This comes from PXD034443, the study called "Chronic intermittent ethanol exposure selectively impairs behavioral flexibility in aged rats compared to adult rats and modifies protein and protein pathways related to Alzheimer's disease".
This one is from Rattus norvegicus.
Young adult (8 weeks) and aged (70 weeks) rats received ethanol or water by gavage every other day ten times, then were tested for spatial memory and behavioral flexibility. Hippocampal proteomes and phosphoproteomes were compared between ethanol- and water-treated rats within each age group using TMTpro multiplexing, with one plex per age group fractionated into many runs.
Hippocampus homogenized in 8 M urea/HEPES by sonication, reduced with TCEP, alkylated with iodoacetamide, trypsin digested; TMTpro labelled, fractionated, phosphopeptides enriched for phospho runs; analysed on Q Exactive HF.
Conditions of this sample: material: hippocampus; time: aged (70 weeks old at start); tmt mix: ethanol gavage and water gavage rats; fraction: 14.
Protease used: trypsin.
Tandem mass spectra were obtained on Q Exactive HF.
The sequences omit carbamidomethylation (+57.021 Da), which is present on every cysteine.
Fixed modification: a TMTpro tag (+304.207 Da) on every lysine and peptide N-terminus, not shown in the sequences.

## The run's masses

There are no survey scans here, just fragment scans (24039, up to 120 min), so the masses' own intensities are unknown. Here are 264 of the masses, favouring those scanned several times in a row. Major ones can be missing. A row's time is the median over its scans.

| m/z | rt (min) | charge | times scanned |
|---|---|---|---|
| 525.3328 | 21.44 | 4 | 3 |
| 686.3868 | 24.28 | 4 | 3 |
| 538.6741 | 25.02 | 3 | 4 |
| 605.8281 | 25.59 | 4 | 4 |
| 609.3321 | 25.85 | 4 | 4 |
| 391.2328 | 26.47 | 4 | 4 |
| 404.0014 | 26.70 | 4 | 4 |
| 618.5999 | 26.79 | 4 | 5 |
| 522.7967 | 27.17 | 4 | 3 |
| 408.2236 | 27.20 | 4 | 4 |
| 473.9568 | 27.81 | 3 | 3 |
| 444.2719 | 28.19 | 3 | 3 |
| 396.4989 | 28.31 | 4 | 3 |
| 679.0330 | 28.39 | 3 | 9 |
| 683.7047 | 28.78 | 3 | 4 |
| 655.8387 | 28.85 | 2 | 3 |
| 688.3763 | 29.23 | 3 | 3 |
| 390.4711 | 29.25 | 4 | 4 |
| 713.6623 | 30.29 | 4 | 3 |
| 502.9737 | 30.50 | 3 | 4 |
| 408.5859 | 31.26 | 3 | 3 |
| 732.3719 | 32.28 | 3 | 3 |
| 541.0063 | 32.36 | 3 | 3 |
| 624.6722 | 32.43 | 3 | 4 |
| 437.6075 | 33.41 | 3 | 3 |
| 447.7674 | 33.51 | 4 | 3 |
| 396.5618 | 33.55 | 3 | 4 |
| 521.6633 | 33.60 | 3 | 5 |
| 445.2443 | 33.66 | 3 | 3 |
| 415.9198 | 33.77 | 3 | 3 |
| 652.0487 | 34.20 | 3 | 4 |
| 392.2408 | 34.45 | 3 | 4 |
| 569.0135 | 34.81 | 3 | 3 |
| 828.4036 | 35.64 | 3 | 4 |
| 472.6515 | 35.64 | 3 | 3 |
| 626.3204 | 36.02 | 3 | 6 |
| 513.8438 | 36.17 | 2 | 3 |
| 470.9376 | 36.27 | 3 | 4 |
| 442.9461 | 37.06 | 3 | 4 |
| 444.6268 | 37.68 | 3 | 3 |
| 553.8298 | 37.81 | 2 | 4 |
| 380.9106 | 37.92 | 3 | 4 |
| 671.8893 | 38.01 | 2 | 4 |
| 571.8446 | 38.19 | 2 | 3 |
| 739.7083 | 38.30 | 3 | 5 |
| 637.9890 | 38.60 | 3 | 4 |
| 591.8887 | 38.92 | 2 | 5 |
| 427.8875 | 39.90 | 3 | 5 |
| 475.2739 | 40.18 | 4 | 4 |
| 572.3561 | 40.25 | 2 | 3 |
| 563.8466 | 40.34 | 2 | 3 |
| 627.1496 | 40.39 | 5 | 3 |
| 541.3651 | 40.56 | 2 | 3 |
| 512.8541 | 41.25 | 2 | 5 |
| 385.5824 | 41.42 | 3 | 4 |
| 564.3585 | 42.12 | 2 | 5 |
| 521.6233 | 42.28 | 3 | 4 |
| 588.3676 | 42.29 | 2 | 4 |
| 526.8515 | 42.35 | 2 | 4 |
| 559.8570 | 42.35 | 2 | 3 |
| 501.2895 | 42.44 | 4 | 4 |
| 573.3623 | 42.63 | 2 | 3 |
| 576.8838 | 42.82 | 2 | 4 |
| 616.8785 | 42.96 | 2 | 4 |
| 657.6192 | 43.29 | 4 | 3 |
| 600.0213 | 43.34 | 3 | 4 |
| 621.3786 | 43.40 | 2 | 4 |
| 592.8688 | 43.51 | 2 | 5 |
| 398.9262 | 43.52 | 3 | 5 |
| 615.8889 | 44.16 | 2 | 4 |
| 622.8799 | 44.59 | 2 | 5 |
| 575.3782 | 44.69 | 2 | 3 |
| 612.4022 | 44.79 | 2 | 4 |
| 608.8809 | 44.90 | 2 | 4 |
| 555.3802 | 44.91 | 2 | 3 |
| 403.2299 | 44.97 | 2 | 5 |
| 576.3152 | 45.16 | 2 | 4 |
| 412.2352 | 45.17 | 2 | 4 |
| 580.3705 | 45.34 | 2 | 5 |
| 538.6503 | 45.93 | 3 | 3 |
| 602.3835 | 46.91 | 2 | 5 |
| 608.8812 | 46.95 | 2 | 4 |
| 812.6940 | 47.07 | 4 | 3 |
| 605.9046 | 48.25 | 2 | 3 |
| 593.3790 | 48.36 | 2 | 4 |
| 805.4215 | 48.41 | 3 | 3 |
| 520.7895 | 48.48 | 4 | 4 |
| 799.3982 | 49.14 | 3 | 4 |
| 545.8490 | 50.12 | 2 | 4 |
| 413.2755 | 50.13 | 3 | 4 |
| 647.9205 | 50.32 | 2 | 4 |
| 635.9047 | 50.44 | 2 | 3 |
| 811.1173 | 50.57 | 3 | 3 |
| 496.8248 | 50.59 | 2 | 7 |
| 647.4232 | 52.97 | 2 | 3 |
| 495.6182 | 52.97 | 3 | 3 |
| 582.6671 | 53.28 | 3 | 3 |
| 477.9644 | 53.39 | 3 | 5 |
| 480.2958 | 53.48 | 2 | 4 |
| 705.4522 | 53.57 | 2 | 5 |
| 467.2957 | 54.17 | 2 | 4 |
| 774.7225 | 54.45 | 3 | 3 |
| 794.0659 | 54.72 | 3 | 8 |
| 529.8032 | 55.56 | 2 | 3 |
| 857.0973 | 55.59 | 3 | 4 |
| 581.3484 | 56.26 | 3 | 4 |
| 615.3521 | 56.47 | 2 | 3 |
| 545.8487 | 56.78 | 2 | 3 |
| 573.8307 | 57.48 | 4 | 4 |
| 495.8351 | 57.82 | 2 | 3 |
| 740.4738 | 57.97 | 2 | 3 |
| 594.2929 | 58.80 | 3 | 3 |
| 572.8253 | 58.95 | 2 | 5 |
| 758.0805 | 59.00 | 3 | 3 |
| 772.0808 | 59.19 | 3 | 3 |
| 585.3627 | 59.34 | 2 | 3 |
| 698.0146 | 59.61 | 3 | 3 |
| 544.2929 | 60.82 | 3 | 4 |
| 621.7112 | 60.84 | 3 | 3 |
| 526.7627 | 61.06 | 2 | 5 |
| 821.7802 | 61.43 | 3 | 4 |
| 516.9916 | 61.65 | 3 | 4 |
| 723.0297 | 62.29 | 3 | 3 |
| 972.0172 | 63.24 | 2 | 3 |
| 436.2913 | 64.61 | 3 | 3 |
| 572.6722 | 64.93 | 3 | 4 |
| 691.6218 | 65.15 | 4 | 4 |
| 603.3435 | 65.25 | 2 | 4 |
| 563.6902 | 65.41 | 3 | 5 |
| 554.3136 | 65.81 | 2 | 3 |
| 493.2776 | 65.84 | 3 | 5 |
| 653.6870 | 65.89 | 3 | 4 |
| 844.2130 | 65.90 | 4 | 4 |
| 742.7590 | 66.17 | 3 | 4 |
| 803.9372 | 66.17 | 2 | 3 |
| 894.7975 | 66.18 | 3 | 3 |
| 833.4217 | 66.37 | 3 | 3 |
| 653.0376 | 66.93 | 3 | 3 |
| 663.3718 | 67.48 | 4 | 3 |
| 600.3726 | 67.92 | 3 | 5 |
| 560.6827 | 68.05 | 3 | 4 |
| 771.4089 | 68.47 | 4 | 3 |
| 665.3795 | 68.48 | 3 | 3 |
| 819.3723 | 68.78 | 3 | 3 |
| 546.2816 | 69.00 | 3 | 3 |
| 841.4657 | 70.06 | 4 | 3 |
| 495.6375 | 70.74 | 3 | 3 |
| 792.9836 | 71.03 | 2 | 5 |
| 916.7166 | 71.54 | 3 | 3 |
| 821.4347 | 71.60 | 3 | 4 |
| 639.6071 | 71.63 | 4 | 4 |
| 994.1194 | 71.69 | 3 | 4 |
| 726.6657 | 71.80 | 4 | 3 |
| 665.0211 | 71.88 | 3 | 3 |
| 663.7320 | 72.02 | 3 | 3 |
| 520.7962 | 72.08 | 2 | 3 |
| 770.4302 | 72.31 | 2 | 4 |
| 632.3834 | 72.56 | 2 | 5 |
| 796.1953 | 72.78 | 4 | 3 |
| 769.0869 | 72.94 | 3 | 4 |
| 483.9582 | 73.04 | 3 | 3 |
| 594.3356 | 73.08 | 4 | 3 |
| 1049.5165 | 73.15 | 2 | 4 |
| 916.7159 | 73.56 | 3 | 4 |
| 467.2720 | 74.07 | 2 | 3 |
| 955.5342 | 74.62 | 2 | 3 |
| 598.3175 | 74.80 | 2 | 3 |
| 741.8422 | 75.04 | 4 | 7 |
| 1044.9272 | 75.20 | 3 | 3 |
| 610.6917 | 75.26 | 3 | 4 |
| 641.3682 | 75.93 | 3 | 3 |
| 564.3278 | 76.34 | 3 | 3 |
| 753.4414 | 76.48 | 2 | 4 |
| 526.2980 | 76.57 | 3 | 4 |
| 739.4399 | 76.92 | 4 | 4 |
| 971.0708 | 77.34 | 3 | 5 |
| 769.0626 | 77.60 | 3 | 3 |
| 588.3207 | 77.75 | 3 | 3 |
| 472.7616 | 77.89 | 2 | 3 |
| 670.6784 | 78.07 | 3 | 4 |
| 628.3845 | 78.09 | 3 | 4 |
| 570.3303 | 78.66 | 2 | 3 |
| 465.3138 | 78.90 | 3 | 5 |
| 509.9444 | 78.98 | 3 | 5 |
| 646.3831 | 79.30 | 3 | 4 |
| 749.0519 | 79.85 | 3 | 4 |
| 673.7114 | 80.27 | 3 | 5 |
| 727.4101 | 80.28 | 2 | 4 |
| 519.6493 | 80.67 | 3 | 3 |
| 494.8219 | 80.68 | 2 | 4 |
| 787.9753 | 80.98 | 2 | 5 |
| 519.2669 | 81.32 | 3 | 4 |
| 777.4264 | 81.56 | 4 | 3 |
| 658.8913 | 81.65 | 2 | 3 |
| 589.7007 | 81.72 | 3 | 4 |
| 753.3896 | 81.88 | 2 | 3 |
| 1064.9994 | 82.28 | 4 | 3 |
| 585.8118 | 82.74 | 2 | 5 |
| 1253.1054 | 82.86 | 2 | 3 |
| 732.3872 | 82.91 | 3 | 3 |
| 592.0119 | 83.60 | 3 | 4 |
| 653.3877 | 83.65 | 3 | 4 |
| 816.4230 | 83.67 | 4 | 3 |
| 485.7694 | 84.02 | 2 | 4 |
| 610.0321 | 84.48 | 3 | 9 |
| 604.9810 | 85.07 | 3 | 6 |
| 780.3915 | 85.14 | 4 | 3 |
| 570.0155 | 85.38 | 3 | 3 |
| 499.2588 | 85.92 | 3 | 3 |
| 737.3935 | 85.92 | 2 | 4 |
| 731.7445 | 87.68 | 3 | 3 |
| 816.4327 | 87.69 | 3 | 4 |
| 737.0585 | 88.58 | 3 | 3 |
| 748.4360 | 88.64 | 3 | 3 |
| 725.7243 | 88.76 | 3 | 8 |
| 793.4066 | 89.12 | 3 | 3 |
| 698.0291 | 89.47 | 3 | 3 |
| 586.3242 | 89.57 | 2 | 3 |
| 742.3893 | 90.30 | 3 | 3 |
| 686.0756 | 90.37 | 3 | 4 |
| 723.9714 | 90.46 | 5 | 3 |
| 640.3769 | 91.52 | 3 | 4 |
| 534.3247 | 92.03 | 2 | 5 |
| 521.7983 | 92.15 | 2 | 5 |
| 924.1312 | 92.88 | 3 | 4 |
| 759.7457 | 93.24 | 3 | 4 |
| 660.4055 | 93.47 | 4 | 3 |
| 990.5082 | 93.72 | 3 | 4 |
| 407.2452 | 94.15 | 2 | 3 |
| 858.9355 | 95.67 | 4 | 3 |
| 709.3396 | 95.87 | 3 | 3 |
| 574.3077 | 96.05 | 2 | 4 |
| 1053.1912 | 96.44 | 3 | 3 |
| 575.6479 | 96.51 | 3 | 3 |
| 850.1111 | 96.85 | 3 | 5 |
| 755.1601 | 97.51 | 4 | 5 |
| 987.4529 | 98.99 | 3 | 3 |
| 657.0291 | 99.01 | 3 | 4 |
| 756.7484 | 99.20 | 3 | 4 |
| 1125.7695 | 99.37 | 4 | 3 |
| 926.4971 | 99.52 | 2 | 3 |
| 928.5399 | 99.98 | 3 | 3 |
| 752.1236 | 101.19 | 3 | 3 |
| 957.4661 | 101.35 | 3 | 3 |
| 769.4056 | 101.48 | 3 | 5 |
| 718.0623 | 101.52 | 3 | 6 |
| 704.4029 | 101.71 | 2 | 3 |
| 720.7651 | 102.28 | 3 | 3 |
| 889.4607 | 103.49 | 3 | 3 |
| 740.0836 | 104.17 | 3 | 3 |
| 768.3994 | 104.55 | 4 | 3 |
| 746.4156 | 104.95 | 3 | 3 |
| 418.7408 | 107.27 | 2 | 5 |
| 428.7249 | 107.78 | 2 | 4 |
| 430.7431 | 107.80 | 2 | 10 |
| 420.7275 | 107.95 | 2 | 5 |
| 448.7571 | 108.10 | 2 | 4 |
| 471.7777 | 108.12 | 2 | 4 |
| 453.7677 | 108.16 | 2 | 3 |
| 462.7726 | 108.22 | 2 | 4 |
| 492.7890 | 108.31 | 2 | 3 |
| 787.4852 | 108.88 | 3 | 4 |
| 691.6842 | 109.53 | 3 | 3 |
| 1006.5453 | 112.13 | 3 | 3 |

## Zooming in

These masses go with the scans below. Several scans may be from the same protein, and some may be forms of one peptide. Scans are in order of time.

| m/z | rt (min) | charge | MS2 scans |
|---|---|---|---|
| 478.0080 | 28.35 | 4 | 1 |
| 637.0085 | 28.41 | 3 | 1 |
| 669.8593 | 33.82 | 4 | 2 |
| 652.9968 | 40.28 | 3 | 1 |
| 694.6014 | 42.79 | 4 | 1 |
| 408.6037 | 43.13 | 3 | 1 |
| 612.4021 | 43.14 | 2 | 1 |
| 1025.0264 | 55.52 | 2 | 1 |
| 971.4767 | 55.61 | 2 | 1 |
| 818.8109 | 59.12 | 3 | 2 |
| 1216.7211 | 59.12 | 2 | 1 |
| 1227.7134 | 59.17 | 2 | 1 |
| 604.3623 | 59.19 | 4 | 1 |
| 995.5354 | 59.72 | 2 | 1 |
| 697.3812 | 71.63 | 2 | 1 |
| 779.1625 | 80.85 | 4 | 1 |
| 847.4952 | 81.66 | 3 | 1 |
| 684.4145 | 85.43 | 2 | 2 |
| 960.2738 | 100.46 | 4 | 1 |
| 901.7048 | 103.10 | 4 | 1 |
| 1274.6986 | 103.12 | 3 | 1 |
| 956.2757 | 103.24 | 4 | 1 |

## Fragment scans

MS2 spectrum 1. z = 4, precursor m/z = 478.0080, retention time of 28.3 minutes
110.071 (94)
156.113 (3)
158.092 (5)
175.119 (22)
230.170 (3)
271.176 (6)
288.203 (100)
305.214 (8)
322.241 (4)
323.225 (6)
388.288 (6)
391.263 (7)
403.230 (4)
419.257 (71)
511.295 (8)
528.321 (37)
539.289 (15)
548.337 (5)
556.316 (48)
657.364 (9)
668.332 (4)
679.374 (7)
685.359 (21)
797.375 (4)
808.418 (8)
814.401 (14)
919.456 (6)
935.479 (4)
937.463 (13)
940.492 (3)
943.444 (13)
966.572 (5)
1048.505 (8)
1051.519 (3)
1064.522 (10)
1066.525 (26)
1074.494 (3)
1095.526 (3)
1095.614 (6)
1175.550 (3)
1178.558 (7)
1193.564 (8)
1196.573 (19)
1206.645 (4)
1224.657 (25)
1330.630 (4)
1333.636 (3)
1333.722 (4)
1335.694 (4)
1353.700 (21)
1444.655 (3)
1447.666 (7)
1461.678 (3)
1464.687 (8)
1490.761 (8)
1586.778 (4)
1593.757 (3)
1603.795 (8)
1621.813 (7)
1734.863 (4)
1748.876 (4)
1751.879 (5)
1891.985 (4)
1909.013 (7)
Identified fragments:
ion	m/z
imm. H	110.071
y1-NH3	158.092
y1	175.119
y2-NH3	271.176
y2	288.203
tag ion	305.214
a1	391.263
y3	403.230
b1	419.257
a2	528.321
b2-NH3	539.289
internal KD	548.337
b2	556.316
a3	657.364
b3-NH3	668.332
internal MKD	679.374
b3	685.359
b4-NH3	797.375
internal EMKD	808.418
b4	814.401
b5	943.444
y5	966.572
b6	1074.494
y6	1095.614
y7-H2O	1206.645
y7	1224.657
y8-H2O	1335.694
y8	1353.700
y9	1490.761
b8-H2O	1603.795
b8	1621.813
parent	1909.013
Best candidate: NHEEEMKDLR (0.99)
Protein: Keratin, type I cytoskeletal 10 (KRT10, P13645, Homo sapiens) (or a close relative), a common contaminant

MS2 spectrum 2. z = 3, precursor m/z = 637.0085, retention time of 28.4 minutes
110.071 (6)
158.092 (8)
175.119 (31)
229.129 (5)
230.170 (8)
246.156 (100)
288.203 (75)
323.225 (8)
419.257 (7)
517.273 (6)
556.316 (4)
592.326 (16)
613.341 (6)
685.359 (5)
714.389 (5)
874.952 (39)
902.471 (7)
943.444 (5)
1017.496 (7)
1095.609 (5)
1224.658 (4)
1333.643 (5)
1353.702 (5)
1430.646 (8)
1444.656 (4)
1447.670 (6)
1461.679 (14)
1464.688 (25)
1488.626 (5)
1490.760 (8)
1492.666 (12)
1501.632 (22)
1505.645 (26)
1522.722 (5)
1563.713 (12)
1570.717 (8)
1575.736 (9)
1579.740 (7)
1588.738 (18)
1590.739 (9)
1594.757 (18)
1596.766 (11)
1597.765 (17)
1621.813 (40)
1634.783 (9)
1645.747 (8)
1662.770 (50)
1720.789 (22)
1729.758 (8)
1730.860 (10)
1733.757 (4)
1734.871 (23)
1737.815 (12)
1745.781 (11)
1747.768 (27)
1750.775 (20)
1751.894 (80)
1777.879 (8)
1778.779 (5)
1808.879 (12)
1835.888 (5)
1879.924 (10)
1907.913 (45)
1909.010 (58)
Same neutral mass as scan 1, at another charge and at about the same time. Recurring here: that scan's b5, b8, y1, y2, y6, y7, y8 and y9.
Identified fragments:
ion	m/z
imm. H	110.071
y1-NH3	158.092
y1	175.119
y2	288.203
b1	419.257
b2	556.316
b3	685.359
b5	943.444
y6	1095.609
y7	1224.658
y8	1353.702
y9	1490.760
b8	1621.813
parent	1909.010
Best candidate: NHEEEMKDLR (0.99)
Protein: Keratin, type I cytoskeletal 10 (KRT10, P13645, Homo sapiens) (or a close relative), a common contaminant

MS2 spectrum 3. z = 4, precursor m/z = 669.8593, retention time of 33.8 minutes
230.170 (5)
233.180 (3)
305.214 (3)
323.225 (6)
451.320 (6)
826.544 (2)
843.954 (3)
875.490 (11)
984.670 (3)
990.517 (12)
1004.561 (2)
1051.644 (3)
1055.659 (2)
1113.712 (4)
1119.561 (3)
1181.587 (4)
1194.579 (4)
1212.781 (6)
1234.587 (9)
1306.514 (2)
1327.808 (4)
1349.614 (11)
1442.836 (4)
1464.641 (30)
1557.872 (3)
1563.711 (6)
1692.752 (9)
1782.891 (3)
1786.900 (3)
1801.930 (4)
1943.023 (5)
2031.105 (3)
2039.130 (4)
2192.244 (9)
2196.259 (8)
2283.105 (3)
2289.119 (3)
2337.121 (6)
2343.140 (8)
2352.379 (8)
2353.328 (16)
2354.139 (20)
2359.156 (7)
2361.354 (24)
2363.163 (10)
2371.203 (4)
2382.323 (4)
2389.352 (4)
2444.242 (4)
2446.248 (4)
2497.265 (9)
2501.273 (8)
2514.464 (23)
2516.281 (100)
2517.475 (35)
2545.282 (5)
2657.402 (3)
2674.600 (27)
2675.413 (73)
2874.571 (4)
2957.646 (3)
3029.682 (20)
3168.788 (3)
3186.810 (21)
Identified fragments:
ion	m/z
tag ion	305.214
y1	451.320
y9++	843.954
b5	875.490
y3	984.670
b6	990.517
y4	1113.712
b7	1119.561
y5	1212.781
b8	1234.587
y6	1327.808
b9	1349.614
y7	1442.836
b10	1464.641
y8	1557.872
b11	1563.711
b12	1692.752
y10	1801.930
Best candidate: RVAEDDEDDDVETKK (0.99)
Protein: Prothymosin alpha (Ptma, P06302)

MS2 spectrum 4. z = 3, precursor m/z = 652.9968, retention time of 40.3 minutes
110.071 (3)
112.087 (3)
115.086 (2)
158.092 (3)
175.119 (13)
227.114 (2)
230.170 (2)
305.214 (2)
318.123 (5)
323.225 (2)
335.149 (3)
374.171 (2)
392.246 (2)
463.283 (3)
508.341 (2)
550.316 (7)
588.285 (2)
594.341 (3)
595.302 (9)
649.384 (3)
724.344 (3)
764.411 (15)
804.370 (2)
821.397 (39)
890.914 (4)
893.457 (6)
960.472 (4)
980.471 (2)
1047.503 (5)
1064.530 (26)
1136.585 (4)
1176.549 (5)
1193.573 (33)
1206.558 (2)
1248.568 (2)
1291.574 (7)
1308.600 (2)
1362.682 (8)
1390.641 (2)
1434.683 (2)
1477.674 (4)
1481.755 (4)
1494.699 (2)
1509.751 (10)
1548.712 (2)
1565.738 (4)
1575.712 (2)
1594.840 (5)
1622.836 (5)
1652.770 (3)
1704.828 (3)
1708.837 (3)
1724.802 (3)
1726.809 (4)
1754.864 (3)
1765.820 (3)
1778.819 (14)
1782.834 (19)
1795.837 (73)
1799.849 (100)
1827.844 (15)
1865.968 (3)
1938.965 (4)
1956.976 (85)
Identified fragments:
ion	m/z
imm. R-NH3	112.087
y1-NH3	158.092
y1	175.119
tag ion	305.214
y2-NH3	318.123
y2	335.149
internal PEF	374.171
b1	392.246
b2	463.283
b3	550.316
y9-H2O++	588.285
y4	595.302
b4	649.384
y5	724.344
b5	764.411
y6-NH3	804.370
y6	821.397
b6	893.457
y7-NH3	960.472
y8-NH3	1047.503
y8	1064.530
b8	1136.585
y9-NH3	1176.549
y9	1193.573
y10-NH3	1291.574
y10	1308.600
b10	1362.682
y11-NH3	1390.641
y12-NH3	1477.674
a11	1481.755
y12	1494.699
b11	1509.751
y13-NH3	1548.712
y13	1565.738
a12	1594.840
b12	1622.836
parent	1956.976
Best candidate: SASVDESRPEFICR (0.99)
Protein: Autophagy related 2B (Atg2b, F1MAF8)

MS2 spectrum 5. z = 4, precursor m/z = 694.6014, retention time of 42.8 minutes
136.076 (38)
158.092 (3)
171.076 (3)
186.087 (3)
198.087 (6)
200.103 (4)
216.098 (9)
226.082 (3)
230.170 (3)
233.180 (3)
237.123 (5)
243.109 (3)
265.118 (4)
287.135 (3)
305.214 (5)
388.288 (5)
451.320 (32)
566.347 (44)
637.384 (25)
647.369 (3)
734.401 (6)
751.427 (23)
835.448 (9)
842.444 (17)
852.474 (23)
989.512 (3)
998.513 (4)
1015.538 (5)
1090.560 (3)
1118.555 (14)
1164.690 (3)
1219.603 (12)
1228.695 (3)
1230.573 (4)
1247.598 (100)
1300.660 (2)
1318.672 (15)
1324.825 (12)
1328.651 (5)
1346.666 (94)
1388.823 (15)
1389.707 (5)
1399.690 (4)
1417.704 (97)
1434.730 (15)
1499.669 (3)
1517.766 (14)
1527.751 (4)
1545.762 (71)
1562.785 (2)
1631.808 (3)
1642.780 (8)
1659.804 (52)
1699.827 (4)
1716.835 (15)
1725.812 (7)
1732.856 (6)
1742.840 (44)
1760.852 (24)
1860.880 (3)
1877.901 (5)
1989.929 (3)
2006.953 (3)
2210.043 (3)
Identified fragments:
ion	m/z
imm. Y	136.076
internal NA-CO	158.092
internal NA	186.087
internal NT-H2O	198.087
internal AQ	200.103
internal NT	216.098
internal TY-CO	237.123
internal QN	243.109
internal TY	265.118
internal TNA	287.135
tag ion	305.214
y1	451.320
y2	566.347
y3	637.384
y4-NH3	734.401
y4	751.427
y5-NH3	835.448
b4	842.444
y5	852.474
b5	989.512
y6-NH3	998.513
y6	1015.538
a6	1090.560
b6	1118.555
a7	1219.603
b7-NH3	1230.573
b7	1247.598
a8	1318.672
b8-H2O	1328.651
b8	1346.666
a9	1389.707
b9-H2O	1399.690
b9	1417.704
a10	1517.766
b10-H2O	1527.751
b10	1545.762
a11	1631.808
b11-NH3	1642.780
b11	1659.804
a12	1732.856
b12-H2O	1742.840
b12	1760.852
b14-H2O	2006.953
b16	2210.043
Best candidate: RHEDFEEVAQNTYTNADK (0.99)
Protein: Triple functional domain protein (Trio, F1M0Z1)

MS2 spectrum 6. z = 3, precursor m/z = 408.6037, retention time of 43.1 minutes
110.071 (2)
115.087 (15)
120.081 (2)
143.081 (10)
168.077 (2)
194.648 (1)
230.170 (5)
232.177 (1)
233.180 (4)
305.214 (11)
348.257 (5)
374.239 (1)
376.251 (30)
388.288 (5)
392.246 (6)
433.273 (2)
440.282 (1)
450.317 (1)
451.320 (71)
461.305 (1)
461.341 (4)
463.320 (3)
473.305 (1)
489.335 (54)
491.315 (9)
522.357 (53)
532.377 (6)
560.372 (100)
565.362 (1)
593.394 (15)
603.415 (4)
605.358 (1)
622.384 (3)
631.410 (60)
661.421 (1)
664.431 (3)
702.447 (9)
Identified fragments:
ion	m/z
internal AA-CO	115.087
internal AA	143.081
tag ion	305.214
a1	348.257
b1	376.251
y1	451.320
a2	461.341
b2	489.335
y2	522.357
a3	532.377
b3	560.372
y3	593.394
a4	603.415
b4	631.410
y4	664.431
b5	702.447
Best candidate: ALAAAAK (0.99)
Protein: Myosin-11 (Fragments) (Myh11, Q63862)

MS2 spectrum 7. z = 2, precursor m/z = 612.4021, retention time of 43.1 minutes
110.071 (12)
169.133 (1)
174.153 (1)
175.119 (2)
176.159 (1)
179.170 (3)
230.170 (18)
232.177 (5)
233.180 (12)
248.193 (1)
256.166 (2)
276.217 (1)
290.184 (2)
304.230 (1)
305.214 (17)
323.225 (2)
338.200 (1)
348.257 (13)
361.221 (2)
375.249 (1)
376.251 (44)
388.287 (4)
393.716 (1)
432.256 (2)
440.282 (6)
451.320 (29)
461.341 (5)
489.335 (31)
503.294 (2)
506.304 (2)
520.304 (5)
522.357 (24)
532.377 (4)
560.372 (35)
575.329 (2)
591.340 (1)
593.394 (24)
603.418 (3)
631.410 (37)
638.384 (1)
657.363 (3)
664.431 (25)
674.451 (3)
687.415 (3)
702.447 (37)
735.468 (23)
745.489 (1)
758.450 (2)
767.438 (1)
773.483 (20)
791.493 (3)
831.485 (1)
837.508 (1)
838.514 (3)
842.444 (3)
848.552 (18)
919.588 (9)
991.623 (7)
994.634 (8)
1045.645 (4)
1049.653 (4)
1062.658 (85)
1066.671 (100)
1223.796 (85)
Same neutral mass as scan 6, in a different charge state and at about the same time. Recurring here: scan 6's b2, b3, b4, b5, y1, y2, y3 and y4.
Identified fragments:
ion	m/z
internal LAA	256.166
tag ion	305.214
a1	348.257
b1	376.251
y1	451.320
a2	461.341
b2	489.335
y2	522.357
a3	532.377
b3	560.372
y3	593.394
a4	603.418
b4	631.410
y4	664.431
a5	674.451
b5	702.447
y5	735.468
a6	745.489
b6	773.483
y6	848.552
parent	1223.796
Best candidate: ALAAAAK (0.99)
Protein: Myosin-11 (Fragments) (Myh11, Q63862)

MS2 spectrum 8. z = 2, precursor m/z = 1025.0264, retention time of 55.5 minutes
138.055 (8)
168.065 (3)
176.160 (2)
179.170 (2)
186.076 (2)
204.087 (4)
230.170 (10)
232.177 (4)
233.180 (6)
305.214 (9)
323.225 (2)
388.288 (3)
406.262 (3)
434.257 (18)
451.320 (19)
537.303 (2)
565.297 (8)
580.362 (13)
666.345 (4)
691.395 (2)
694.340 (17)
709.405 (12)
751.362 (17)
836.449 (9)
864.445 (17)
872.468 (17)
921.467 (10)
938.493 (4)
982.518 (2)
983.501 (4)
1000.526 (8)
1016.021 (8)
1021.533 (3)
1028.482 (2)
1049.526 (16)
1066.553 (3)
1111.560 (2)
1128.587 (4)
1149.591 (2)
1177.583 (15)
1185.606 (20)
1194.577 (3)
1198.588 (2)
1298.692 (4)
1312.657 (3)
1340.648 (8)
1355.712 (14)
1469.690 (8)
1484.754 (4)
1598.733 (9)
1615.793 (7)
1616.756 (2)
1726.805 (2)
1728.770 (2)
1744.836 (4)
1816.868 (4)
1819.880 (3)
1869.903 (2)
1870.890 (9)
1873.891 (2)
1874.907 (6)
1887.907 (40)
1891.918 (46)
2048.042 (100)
Identified fragments:
ion	m/z
tag ion	305.214
a1	406.262
b1	434.257
y1	451.320
a2	537.303
b2	565.297
y2	580.362
a3	666.345
y3-H2O	691.395
b3	694.340
y3	709.405
b4	751.362
a5	836.449
b5	864.445
y4	872.468
b6	921.467
y5-H2O	982.518
y5-NH3	983.501
y5	1000.526
parent-H2O++	1016.021
a7	1021.533
b7	1049.526
y6-NH3	1111.560
y6	1128.587
a8	1149.591
b8	1177.583
y7	1185.606
y8	1298.692
a9	1312.657
b9	1340.648
y9	1355.712
b10	1469.690
y10	1484.754
b11	1598.733
y11	1615.793
Best candidate: EMEGLGQQYEEK (0.99)
Protein: Myosin-11 (Fragments) (Myh11, Q63862)

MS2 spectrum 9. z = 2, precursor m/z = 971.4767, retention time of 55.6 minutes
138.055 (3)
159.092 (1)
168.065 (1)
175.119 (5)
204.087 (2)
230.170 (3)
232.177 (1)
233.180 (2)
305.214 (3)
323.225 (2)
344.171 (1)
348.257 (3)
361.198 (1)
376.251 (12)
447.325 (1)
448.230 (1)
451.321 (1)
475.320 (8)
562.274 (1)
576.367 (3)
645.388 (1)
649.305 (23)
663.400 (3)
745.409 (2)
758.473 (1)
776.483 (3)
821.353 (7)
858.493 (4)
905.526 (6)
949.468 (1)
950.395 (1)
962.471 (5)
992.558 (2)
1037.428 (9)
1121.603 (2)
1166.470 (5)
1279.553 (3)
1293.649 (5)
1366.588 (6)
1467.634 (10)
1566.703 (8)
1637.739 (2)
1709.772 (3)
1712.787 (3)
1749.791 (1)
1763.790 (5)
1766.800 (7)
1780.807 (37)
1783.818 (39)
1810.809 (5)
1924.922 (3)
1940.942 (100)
Identified fragments:
ion	m/z
imm. W	159.092
y1	175.119
tag ion	305.214
y2-NH3	344.171
a1	348.257
y2	361.198
b1	376.251
a2	447.325
y3	448.230
b2	475.320
y4	562.274
b3	576.367
b4-H2O	645.388
y5	649.305
b4	663.400
b5-H2O	758.473
b5	776.483
y7	821.353
b6	905.526
y8	950.395
parent-H2O++	962.471
b7	992.558
y9	1037.428
b8	1121.603
y10	1166.470
y11	1279.553
b10	1293.649
y12	1366.588
y13	1467.634
y14	1566.703
Best candidate: AVTSLESEGDSNSWR (0.99)
Protein: Rho guanine nucleotide exchange factor 28 (Arhgef28, P0C6P5)

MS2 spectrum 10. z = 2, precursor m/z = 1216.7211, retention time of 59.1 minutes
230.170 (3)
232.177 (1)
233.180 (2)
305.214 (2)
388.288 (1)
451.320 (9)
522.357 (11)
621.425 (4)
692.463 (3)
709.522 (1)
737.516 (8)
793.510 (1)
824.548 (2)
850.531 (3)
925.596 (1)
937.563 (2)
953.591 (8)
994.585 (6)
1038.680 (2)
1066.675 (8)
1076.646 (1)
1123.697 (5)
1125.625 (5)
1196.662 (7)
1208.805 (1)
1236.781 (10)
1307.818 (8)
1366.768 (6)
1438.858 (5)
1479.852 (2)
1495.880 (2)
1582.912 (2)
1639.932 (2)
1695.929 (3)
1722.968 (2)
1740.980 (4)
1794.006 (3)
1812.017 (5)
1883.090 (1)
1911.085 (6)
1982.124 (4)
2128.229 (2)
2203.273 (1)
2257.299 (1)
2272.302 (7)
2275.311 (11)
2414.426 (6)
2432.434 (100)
Identified fragments:
ion	m/z
tag ion	305.214
y1	451.320
y2	522.357
y3	621.425
y4	692.463
a1	709.522
b1	737.516
y5	793.510
b2	824.548
y6	850.531
a3	925.596
y7	937.563
b3	953.591
y8	994.585
a4	1038.680
b4	1066.675
b5	1123.697
y9	1125.625
y10	1196.662
b6	1236.781
b7	1307.818
y12	1366.768
b8	1438.858
y13	1479.852
b9	1495.880
b10	1582.912
b11	1639.932
y15	1695.929
b12-H2O	1722.968
b12	1740.980
b13-H2O	1794.006
b13	1812.017
a14	1883.090
b14	1911.085
b15	1982.124
parent	2432.434
Best candidate: KSEIGIAMGSGTAVAK (0.99)
Protein: Sarcoplasmic/endoplasmic reticulum calcium ATPase 2 (Atp2a2, P11507)

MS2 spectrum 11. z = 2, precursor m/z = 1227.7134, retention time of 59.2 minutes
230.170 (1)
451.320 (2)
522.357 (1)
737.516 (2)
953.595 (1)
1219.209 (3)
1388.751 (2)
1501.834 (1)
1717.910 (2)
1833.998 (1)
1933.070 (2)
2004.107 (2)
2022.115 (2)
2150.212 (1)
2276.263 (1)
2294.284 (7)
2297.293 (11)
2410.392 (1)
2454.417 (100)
Identified fragments: no ion series assigned
Best candidate: no confident match

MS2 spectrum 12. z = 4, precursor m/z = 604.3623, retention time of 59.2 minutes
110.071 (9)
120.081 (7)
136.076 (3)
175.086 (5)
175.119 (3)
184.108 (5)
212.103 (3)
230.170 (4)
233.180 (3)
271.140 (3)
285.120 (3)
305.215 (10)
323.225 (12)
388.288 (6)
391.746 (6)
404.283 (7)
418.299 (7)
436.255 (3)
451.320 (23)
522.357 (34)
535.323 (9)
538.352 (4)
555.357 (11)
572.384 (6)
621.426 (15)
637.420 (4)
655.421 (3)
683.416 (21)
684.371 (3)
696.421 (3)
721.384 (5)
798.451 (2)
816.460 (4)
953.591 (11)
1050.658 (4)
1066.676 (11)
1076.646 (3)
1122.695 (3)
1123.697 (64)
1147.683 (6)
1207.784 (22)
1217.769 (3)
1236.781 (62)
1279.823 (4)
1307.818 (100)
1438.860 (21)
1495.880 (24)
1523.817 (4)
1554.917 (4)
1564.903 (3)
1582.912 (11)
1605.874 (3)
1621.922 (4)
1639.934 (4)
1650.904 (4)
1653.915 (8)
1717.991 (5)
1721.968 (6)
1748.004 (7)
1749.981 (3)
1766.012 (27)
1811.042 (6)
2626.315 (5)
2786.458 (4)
Compared with scan 10, the neutral mass is about 18.01 Da lighter. Shared peaks include that scan's b7, b8, b9, b10, b11, y1, y2 and y3.
Identified fragments:
ion	m/z
internal GT[Dehydrated]A	212.103
internal GSGT[Dehydrated]	285.120
tag ion	305.215
y1	451.320
y2	522.357
y3	621.426
b3	953.591
b4	1066.676
b5	1123.697
b6	1236.781
a7	1279.823
b7	1307.818
b8	1438.860
b9	1495.880
a10	1554.917
b10-H2O	1564.903
b10	1582.912
b11-H2O	1621.922
b11	1639.934
Best candidate: KSEIGIAMGSGT[Dehydrated]AVAK (0.80); or KSEIGIAMGS[Dehydrated]GTAVAK (0.10)
Localization is not certain.
Protein: Sarcoplasmic/endoplasmic reticulum calcium ATPase 2 (Atp2a2, P11507)

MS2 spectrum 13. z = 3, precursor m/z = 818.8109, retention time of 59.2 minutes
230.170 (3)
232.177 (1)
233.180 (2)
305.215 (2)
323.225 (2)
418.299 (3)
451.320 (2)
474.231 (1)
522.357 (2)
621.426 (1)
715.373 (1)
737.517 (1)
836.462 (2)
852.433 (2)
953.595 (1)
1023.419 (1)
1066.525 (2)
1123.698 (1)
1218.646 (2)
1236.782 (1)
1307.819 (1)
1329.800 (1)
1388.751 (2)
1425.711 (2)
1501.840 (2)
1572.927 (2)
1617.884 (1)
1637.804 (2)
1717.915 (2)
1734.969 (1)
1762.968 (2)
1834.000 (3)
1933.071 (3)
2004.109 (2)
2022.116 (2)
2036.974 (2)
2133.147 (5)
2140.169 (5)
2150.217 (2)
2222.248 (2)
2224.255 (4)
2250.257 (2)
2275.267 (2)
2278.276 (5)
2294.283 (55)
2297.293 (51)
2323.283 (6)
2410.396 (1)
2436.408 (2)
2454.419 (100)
Identified fragments: no ion series assigned
Best candidate: none found

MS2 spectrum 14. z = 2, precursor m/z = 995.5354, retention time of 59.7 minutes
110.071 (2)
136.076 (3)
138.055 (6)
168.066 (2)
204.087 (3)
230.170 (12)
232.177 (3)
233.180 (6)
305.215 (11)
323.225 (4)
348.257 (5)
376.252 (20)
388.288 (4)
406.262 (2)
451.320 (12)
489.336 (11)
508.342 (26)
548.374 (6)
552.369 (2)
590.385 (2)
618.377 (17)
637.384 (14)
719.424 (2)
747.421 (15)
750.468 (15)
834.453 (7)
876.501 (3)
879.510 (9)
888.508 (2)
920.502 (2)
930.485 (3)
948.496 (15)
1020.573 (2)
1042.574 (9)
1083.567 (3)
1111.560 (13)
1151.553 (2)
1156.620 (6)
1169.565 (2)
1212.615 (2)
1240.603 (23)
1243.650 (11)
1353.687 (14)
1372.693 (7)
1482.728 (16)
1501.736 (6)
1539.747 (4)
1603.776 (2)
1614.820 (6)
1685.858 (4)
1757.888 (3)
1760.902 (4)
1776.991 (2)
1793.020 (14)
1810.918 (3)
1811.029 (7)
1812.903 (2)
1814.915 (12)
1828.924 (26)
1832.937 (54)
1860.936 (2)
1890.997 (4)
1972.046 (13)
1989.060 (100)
Identified fragments:
ion	m/z
imm. Y	136.076
tag ion	305.215
a1	348.257
b1	376.252
y1	451.320
b2	489.336
y2	508.342
a3	590.385
b3	618.377
y3	637.384
a4	719.424
b4	747.421
y4	750.468
b5	834.453
y5	879.510
a6	920.502
b6-H2O	930.485
b6	948.496
y6	1042.574
a7	1083.567
b7	1111.560
y7	1156.620
a8	1212.615
b8	1240.603
y8	1243.650
b9	1353.687
y9	1372.693
b10	1482.728
y10	1501.736
b11	1539.747
y11	1614.820
Best candidate: ALEESNYELEGK (0.99)
Protein: Keratin, type I cytoskeletal 10 (KRT10, P13645, Homo sapiens) (or a close relative), a common contaminant

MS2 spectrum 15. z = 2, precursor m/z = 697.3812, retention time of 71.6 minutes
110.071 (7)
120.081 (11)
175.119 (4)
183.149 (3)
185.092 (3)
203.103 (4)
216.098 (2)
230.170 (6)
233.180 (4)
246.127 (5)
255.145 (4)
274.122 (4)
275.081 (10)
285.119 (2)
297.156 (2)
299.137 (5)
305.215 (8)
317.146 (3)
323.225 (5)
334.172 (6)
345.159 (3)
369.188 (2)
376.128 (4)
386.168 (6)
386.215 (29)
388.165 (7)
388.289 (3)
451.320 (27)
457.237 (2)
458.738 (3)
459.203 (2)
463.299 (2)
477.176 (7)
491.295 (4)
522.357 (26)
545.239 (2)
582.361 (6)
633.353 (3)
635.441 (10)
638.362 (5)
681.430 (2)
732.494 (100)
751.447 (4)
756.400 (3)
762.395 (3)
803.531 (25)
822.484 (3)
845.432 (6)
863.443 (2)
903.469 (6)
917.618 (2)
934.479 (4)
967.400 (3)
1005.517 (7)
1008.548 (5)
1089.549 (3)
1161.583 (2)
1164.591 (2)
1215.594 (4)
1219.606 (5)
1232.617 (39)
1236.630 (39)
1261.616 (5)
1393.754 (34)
Identified fragments:
ion	m/z
imm. F	120.081
y1	175.119
y2-NH3	255.145
tag ion	305.215
y4-NH3	369.188
y4	386.215
a1	463.299
b1	491.295
b2	638.362
b3	751.447
y8	756.400
b4	822.484
y9	903.469
b6	1008.548
parent	1393.754
Best candidate: WFIAADGGPR (0.85)
Protein: Sarcoplasmic/endoplasmic reticulum calcium ATPase 2 (Atp2a2, P11507)

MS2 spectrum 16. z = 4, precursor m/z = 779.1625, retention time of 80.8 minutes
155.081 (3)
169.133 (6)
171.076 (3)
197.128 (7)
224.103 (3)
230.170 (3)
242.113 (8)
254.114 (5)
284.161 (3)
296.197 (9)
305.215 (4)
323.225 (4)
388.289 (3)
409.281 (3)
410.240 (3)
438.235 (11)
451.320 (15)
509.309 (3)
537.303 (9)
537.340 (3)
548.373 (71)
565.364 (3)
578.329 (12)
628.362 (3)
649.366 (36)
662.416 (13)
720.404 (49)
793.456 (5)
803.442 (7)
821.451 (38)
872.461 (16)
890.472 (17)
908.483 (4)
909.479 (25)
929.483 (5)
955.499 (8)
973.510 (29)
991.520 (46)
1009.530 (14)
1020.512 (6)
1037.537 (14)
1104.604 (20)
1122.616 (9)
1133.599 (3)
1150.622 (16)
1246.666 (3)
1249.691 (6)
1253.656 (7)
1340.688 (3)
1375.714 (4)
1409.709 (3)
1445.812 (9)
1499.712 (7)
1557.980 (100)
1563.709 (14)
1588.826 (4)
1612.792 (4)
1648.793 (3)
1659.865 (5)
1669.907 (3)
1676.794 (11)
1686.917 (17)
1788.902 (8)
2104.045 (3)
Identified fragments:
ion	m/z
internal PG	155.081
internal PV-CO	169.133
internal PV	197.128
internal SPG-H2O	224.103
internal SPG	242.113
internal SPV	284.161
internal PVV	296.197
tag ion	305.215
internal PVVL	409.281
internal PGSPV	438.235
y1	451.320
internal PGSPVV	537.303
internal PVVLQ	537.340
y2	548.373
b2	578.329
b3	649.366
y3	662.416
b4	720.404
a5	793.456
b5-H2O	803.442
b5	821.451
b6-H2O	890.472
b6	908.483
y5	909.479
b7-H2O	991.520
b7	1009.530
y6-NH3	1020.512
y6	1037.537
b8-H2O	1104.604
b8	1122.616
y7-NH3	1133.599
y7	1150.622
y8	1249.691
b9	1253.656
b10	1340.688
b11-H2O	1409.709
y10	1445.812
y13	1686.917
Best candidate: CLAATSTLMSSPGSPVVLQSCNPK (0.99)
Protein: Polypeptide N-acetylgalactosaminyltransferase (Galnt16, F1LQN1)

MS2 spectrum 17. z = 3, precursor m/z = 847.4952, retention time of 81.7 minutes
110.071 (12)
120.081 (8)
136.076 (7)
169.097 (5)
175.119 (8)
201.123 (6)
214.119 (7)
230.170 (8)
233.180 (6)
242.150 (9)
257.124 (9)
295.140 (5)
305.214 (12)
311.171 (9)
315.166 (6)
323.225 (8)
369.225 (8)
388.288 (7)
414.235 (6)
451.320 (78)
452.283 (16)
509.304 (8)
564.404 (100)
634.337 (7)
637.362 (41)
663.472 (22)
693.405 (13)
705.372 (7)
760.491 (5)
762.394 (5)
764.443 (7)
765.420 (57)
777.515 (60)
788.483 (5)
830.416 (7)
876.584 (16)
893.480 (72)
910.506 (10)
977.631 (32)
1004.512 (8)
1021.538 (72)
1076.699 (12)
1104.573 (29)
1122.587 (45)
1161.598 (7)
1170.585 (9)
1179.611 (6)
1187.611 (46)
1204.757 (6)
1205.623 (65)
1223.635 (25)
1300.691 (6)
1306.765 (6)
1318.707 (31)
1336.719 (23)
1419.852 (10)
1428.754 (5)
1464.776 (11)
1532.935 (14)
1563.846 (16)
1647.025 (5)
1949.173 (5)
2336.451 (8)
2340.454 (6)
Identified fragments:
ion	m/z
imm. F	120.081
internal VT	201.123
internal VN	214.119
internal LQ	242.150
internal QQ	257.124
tag ion	305.214
internal TVN	315.166
internal VTVN	414.235
y1	451.320
b1	452.283
b2	509.304
y2	564.404
b3	637.362
y3	663.472
y4-NH3	760.491
b4	765.420
y4	777.515
y5	876.584
b5	893.480
y6	977.631
b6-NH3	1004.512
b6	1021.538
y7	1076.699
b7-H2O	1104.573
b7	1122.587
y8	1204.757
b8-H2O	1205.623
b8	1223.635
b9-H2O	1318.707
b9	1336.719
b10	1464.776
b11	1563.846
Best candidate: FGQQQQTTLQVTVNVIK (0.99)
Protein: Triple functional domain protein (Trio, F1M0Z1)

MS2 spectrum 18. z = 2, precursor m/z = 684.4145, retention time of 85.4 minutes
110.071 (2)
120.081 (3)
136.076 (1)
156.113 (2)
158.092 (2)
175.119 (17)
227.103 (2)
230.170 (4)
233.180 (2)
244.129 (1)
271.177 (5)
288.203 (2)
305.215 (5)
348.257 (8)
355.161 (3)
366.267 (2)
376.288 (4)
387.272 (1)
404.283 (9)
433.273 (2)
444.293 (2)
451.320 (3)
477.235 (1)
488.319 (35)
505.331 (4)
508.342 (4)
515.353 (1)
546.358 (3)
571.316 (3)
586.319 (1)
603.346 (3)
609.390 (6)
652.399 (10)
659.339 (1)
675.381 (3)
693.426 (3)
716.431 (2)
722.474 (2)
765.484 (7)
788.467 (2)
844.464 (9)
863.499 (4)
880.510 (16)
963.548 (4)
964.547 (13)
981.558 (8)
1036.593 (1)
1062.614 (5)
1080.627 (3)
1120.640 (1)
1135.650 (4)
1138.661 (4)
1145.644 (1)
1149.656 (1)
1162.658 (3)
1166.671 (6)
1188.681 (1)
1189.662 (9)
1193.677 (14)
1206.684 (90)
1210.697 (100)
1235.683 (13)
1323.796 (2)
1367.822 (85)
Identified fragments:
ion	m/z
imm. F	120.081
y1-NH3	158.092
y1	175.119
y2-NH3	271.177
y2	288.203
tag ion	305.215
a1	376.288
y3	387.272
b1	404.283
internal TFID	477.235
y4	488.319
b2	505.331
y5-NH3	586.319
y5	603.346
b3	652.399
y6	716.431
b4	765.484
y7	863.499
b5	880.510
b6-H2O	963.548
y8	964.547
b6	981.558
b7-H2O	1062.614
b7	1080.627
parent	1367.822
Best candidate: VTFIDTVLR (0.99)
Protein: Autophagy related 2B (Atg2b, F1MAF8)

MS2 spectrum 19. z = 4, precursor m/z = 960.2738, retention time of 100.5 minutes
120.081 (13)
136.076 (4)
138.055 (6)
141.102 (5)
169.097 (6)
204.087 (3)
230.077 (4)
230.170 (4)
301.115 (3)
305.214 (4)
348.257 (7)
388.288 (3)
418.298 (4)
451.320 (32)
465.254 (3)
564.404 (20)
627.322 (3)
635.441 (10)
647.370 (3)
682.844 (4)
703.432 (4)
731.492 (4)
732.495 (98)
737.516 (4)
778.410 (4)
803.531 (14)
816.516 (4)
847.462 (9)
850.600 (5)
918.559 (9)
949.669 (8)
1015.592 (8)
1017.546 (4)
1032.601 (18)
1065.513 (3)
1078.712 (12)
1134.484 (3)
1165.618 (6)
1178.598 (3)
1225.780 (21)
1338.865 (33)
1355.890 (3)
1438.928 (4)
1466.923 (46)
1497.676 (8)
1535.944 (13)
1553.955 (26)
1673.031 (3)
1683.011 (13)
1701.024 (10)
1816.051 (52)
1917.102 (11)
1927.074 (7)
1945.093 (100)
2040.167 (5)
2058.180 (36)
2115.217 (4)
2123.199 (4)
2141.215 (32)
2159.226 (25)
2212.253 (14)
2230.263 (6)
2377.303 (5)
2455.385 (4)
Identified fragments:
ion	m/z
imm. F	120.081
internal AP-CO	141.102
internal AP	169.097
internal ND	230.077
internal NDA	301.115
tag ion	305.214
y1	451.320
y2	564.404
y3	635.441
y4	732.495
b1	737.516
y5	803.531
b2	850.600
y6	918.559
b3	949.669
y7	1032.601
b4	1078.712
b5	1225.780
b6	1338.865
a7	1438.928
b7	1466.923
b8-H2O	1535.944
b8	1553.955
a9	1673.031
b9-H2O	1683.011
b9	1701.024
b10	1816.051
a11	1917.102
b11-H2O	1927.074
b11	1945.093
b12-H2O	2040.167
b12	2058.180
b13-H2O	2141.215
b13	2159.226
b14-H2O	2212.253
b14	2230.263
b15	2377.303
Best candidate: KIVEFLQSFDEITAM[Oxidation]TGDGVNDAPALK (0.99)
Protein: Sarcoplasmic/endoplasmic reticulum calcium ATPase 2 (Atp2a2, P11507)

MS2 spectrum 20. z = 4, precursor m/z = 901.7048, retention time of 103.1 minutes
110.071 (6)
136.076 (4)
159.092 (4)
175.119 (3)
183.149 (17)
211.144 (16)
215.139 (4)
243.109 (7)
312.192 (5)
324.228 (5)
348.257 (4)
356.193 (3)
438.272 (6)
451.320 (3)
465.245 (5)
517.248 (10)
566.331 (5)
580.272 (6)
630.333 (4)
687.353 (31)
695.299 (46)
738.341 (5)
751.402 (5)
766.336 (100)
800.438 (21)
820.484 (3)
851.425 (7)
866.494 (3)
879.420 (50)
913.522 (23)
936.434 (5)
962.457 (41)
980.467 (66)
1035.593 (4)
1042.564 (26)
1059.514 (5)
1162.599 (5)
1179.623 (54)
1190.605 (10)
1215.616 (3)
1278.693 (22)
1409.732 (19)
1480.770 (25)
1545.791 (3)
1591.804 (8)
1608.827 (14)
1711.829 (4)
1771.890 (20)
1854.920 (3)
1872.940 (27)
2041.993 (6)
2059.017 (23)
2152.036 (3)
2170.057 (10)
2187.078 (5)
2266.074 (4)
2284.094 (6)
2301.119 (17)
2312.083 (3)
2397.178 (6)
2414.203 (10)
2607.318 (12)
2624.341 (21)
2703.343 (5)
Identified fragments:
ion	m/z
imm. H	110.071
imm. Y	136.076
imm. W	159.092
y1	175.119
internal PL-CO	183.149
internal PL	211.144
internal IT	215.139
internal NQ	243.109
internal ITP	312.192
internal PLL	324.228
internal LNQ	356.193
internal PLLN	438.272
b1	465.245
y4	517.248
internal PLLNQ	566.331
b2	580.272
y5	630.333
y6	687.353
b3	695.299
a4	738.341
b4	766.336
y7	800.438
a5	851.425
b5	879.420
y8	913.522
b6-H2O	962.457
b6	980.467
y9	1042.564
b7-H2O	1059.514
y10-NH3	1162.599
y10	1179.623
b8	1190.605
y11	1278.693
y12	1409.732
y13	1480.770
b11	1545.791
y14-NH3	1591.804
y14	1608.827
y15	1771.890
y16-H2O	1854.920
y16	1872.940
y17-NH3	2041.993
y17	2059.017
y18-NH3	2170.057
y18	2187.078
y19-NH3	2284.094
y19	2301.119
y20-NH3	2397.178
y20	2414.203
y22-NH3	2607.318
y22	2624.341
Best candidate: CDDAITPLLNQWTYQAMVHELLGINNNR (0.99)
Protein: Vacuolar protein sorting-associated protein 45 (Vps45, O08700)

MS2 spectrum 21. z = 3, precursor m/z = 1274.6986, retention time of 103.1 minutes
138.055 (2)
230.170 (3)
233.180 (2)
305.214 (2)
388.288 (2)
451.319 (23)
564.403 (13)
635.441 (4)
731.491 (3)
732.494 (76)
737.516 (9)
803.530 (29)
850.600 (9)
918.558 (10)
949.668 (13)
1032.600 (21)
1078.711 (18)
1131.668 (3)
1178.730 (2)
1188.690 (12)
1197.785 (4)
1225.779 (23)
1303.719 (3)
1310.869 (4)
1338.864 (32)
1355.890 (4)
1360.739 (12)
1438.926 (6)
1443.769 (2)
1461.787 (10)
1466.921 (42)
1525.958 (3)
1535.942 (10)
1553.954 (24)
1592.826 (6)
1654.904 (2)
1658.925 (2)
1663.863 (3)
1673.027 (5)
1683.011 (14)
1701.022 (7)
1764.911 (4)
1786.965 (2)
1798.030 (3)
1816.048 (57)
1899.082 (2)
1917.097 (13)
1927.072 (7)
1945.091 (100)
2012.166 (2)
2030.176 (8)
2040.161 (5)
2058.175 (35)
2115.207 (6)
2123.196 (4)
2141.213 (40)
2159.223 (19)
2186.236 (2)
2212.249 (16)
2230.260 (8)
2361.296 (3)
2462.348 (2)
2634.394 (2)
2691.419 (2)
Compared with scan 19, this peptide measures about 15.99 Da lighter. Recurring here: that scan's b14, y1, y2, y3, y4, y5, y6 and y7. Moved by the same mass: scan 19's b15 to 2361.296.
Identified fragments:
ion	m/z
tag ion	305.214
y1	451.319
y2	564.403
y3	635.441
y4	732.494
b1	737.516
y5	803.530
b2	850.600
y6	918.558
b3	949.668
y7	1032.600
b4	1078.711
y8	1131.668
y9	1188.690
a5	1197.785
b5	1225.779
y10	1303.719
a6	1310.869
b6	1338.864
y11	1360.739
a7	1438.926
y12-H2O	1443.769
y12	1461.787
b7	1466.921
a8	1525.958
b8-H2O	1535.942
b8	1553.954
y13	1592.826
y14	1663.863
a9	1673.027
b9-H2O	1683.011
b9	1701.022
y15	1764.911
b10-H2O	1798.030
b10	1816.048
a11	1917.097
b11-H2O	1927.072
b11	1945.091
a12	2030.176
b12-H2O	2040.161
b12	2058.175
b13-H2O	2141.213
b13	2159.223
b14-H2O	2212.249
b14	2230.260
b15	2361.296
b16	2462.348
b18	2634.394
b19	2691.419
Best candidate: KIVEFLQSFDEITAMTGDGVNDAPALK (0.99)
Protein: Sarcoplasmic/endoplasmic reticulum calcium ATPase 2 (Atp2a2, P11507)

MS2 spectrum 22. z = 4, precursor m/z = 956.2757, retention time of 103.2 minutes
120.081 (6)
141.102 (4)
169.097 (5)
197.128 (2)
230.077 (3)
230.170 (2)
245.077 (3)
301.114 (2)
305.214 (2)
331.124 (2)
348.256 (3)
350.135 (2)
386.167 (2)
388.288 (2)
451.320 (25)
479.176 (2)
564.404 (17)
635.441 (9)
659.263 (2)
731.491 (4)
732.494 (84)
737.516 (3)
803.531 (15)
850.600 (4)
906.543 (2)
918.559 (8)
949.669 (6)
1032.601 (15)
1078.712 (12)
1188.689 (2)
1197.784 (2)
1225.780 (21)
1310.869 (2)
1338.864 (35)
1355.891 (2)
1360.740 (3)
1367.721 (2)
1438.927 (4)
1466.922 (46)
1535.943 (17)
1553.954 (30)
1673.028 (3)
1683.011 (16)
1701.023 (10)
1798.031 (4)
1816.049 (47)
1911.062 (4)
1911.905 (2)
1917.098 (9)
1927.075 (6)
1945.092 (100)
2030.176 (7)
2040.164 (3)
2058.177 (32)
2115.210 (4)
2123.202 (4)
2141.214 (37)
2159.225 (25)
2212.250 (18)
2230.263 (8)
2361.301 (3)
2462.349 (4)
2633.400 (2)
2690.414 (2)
Same neutral mass as scan 21, in a different charge state and at about the same time. Recurring here: scan 21's y2, y3, y4, y5, y6, y7, y9 and y11.
Identified fragments:
ion	m/z
imm. F	120.081
internal AP-CO	141.102
internal AP	169.097
internal ND	230.077
internal DE	245.077
internal NDA	301.114
tag ion	305.214
internal TGDG	331.124
internal SFD	350.135
internal DGVN	386.167
y1	451.320
internal SFDE	479.176
y2	564.404
y3	635.441
y4	732.494
b1	737.516
y5	803.531
b2	850.600
y6	918.559
b3	949.669
y7	1032.601
b4	1078.712
y9	1188.689
a5	1197.784
b5	1225.780
a6	1310.869
b6	1338.864
y11	1360.740
a7	1438.927
b7	1466.922
b8-H2O	1535.943
b8	1553.954
a9	1673.028
b9-H2O	1683.011
b9	1701.023
b10-H2O	1798.031
b10	1816.049
a11	1917.098
b11-H2O	1927.075
b11	1945.092
a12	2030.176
b12-H2O	2040.164
b12	2058.177
b13-H2O	2141.214
b13	2159.225
b14-H2O	2212.250
b14	2230.263
b15	2361.301
b16	2462.349
Best candidate: KIVEFLQSFDEITAMTGDGVNDAPALK (0.99)
Protein: Sarcoplasmic/endoplasmic reticulum calcium ATPase 2 (Atp2a2, P11507)

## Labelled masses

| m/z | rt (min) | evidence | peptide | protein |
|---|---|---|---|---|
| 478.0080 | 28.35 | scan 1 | NHEEEMKDLR | KRT10 of Homo sapiens (or a close relative), a contaminant |
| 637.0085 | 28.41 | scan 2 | NHEEEMKDLR | KRT10 of Homo sapiens (or a close relative), a contaminant |
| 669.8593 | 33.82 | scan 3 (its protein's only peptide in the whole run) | RVAEDDEDDDVETKK | Ptma (rests on one peptide) |
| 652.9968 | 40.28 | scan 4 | SASVDESRPEFICR | Atg2b |
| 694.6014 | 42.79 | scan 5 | RHEDFEEVAQNTYTNADK | Trio |
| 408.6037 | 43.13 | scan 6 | ALAAAAK | Myh11 |
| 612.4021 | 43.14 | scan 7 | ALAAAAK | Myh11 |
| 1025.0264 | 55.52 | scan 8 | EMEGLGQQYEEK | Myh11 |
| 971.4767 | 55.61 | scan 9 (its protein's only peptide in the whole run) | AVTSLESEGDSNSWR | Arhgef28 (rests on one peptide) |
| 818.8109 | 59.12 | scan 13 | unassigned | - |
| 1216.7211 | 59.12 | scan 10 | KSEIGIAMGSGTAVAK | Atp2a2 |
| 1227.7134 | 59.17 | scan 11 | unassigned | - |
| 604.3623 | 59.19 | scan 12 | KSEIGIAMGSGT[Dehydrated]AVAK (site uncertain) | Atp2a2 |
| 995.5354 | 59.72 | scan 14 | ALEESNYELEGK | KRT10 of Homo sapiens (or a close relative), a contaminant |
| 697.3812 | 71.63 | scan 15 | WFIAADGGPR | Atp2a2 |
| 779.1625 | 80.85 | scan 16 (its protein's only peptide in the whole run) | CLAATSTLMSSPGSPVVLQSCNPK | Galnt16 (rests on one peptide) |
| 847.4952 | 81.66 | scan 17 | FGQQQQTTLQVTVNVIK | Trio |
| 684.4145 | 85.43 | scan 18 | VTFIDTVLR | Atg2b |
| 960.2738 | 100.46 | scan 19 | KIVEFLQSFDEITAM[Oxidation]TGDGVNDAPALK | Atp2a2 |
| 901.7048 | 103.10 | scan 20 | CDDAITPLLNQWTYQAMVHELLGINNNR | Vps45 |
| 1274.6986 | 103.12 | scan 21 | KIVEFLQSFDEITAMTGDGVNDAPALK | Atp2a2 |
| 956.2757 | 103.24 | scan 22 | KIVEFLQSFDEITAMTGDGVNDAPALK | Atp2a2 |

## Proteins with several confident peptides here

- Scans 1, 2 and 14: 2 peptides of Keratin, type I cytoskeletal 10 (KRT10, P13645, Homo sapiens), a common contaminant. These scans cover residues 166-177 and 286-295 of its 584 residues.
- Scans 4 and 18: 2 peptides of Autophagy related 2B (Atg2b, F1MAF8). These scans cover residues 166-174 and 494-507 of its 2076 residues.
- Scans 5 and 17: 2 peptides of Triple functional domain protein (Trio, F1M0Z1). These scans cover residues 609-626 and 713-729 of its 3100 residues.
- Scans 6, 7 and 8: 2 peptides of Myosin-11 (Fragments) (Myh11, Q63862). These scans cover residues 755-766 and 968-974 of its 1327 residues.
- Scans 10, 12, 15, 19, 21 and 22: 3 peptides of Sarcoplasmic/endoplasmic reticulum calcium ATPase 2 (Atp2a2, P11507). These scans cover residues 685-727 and 854-863 of its 1043 residues.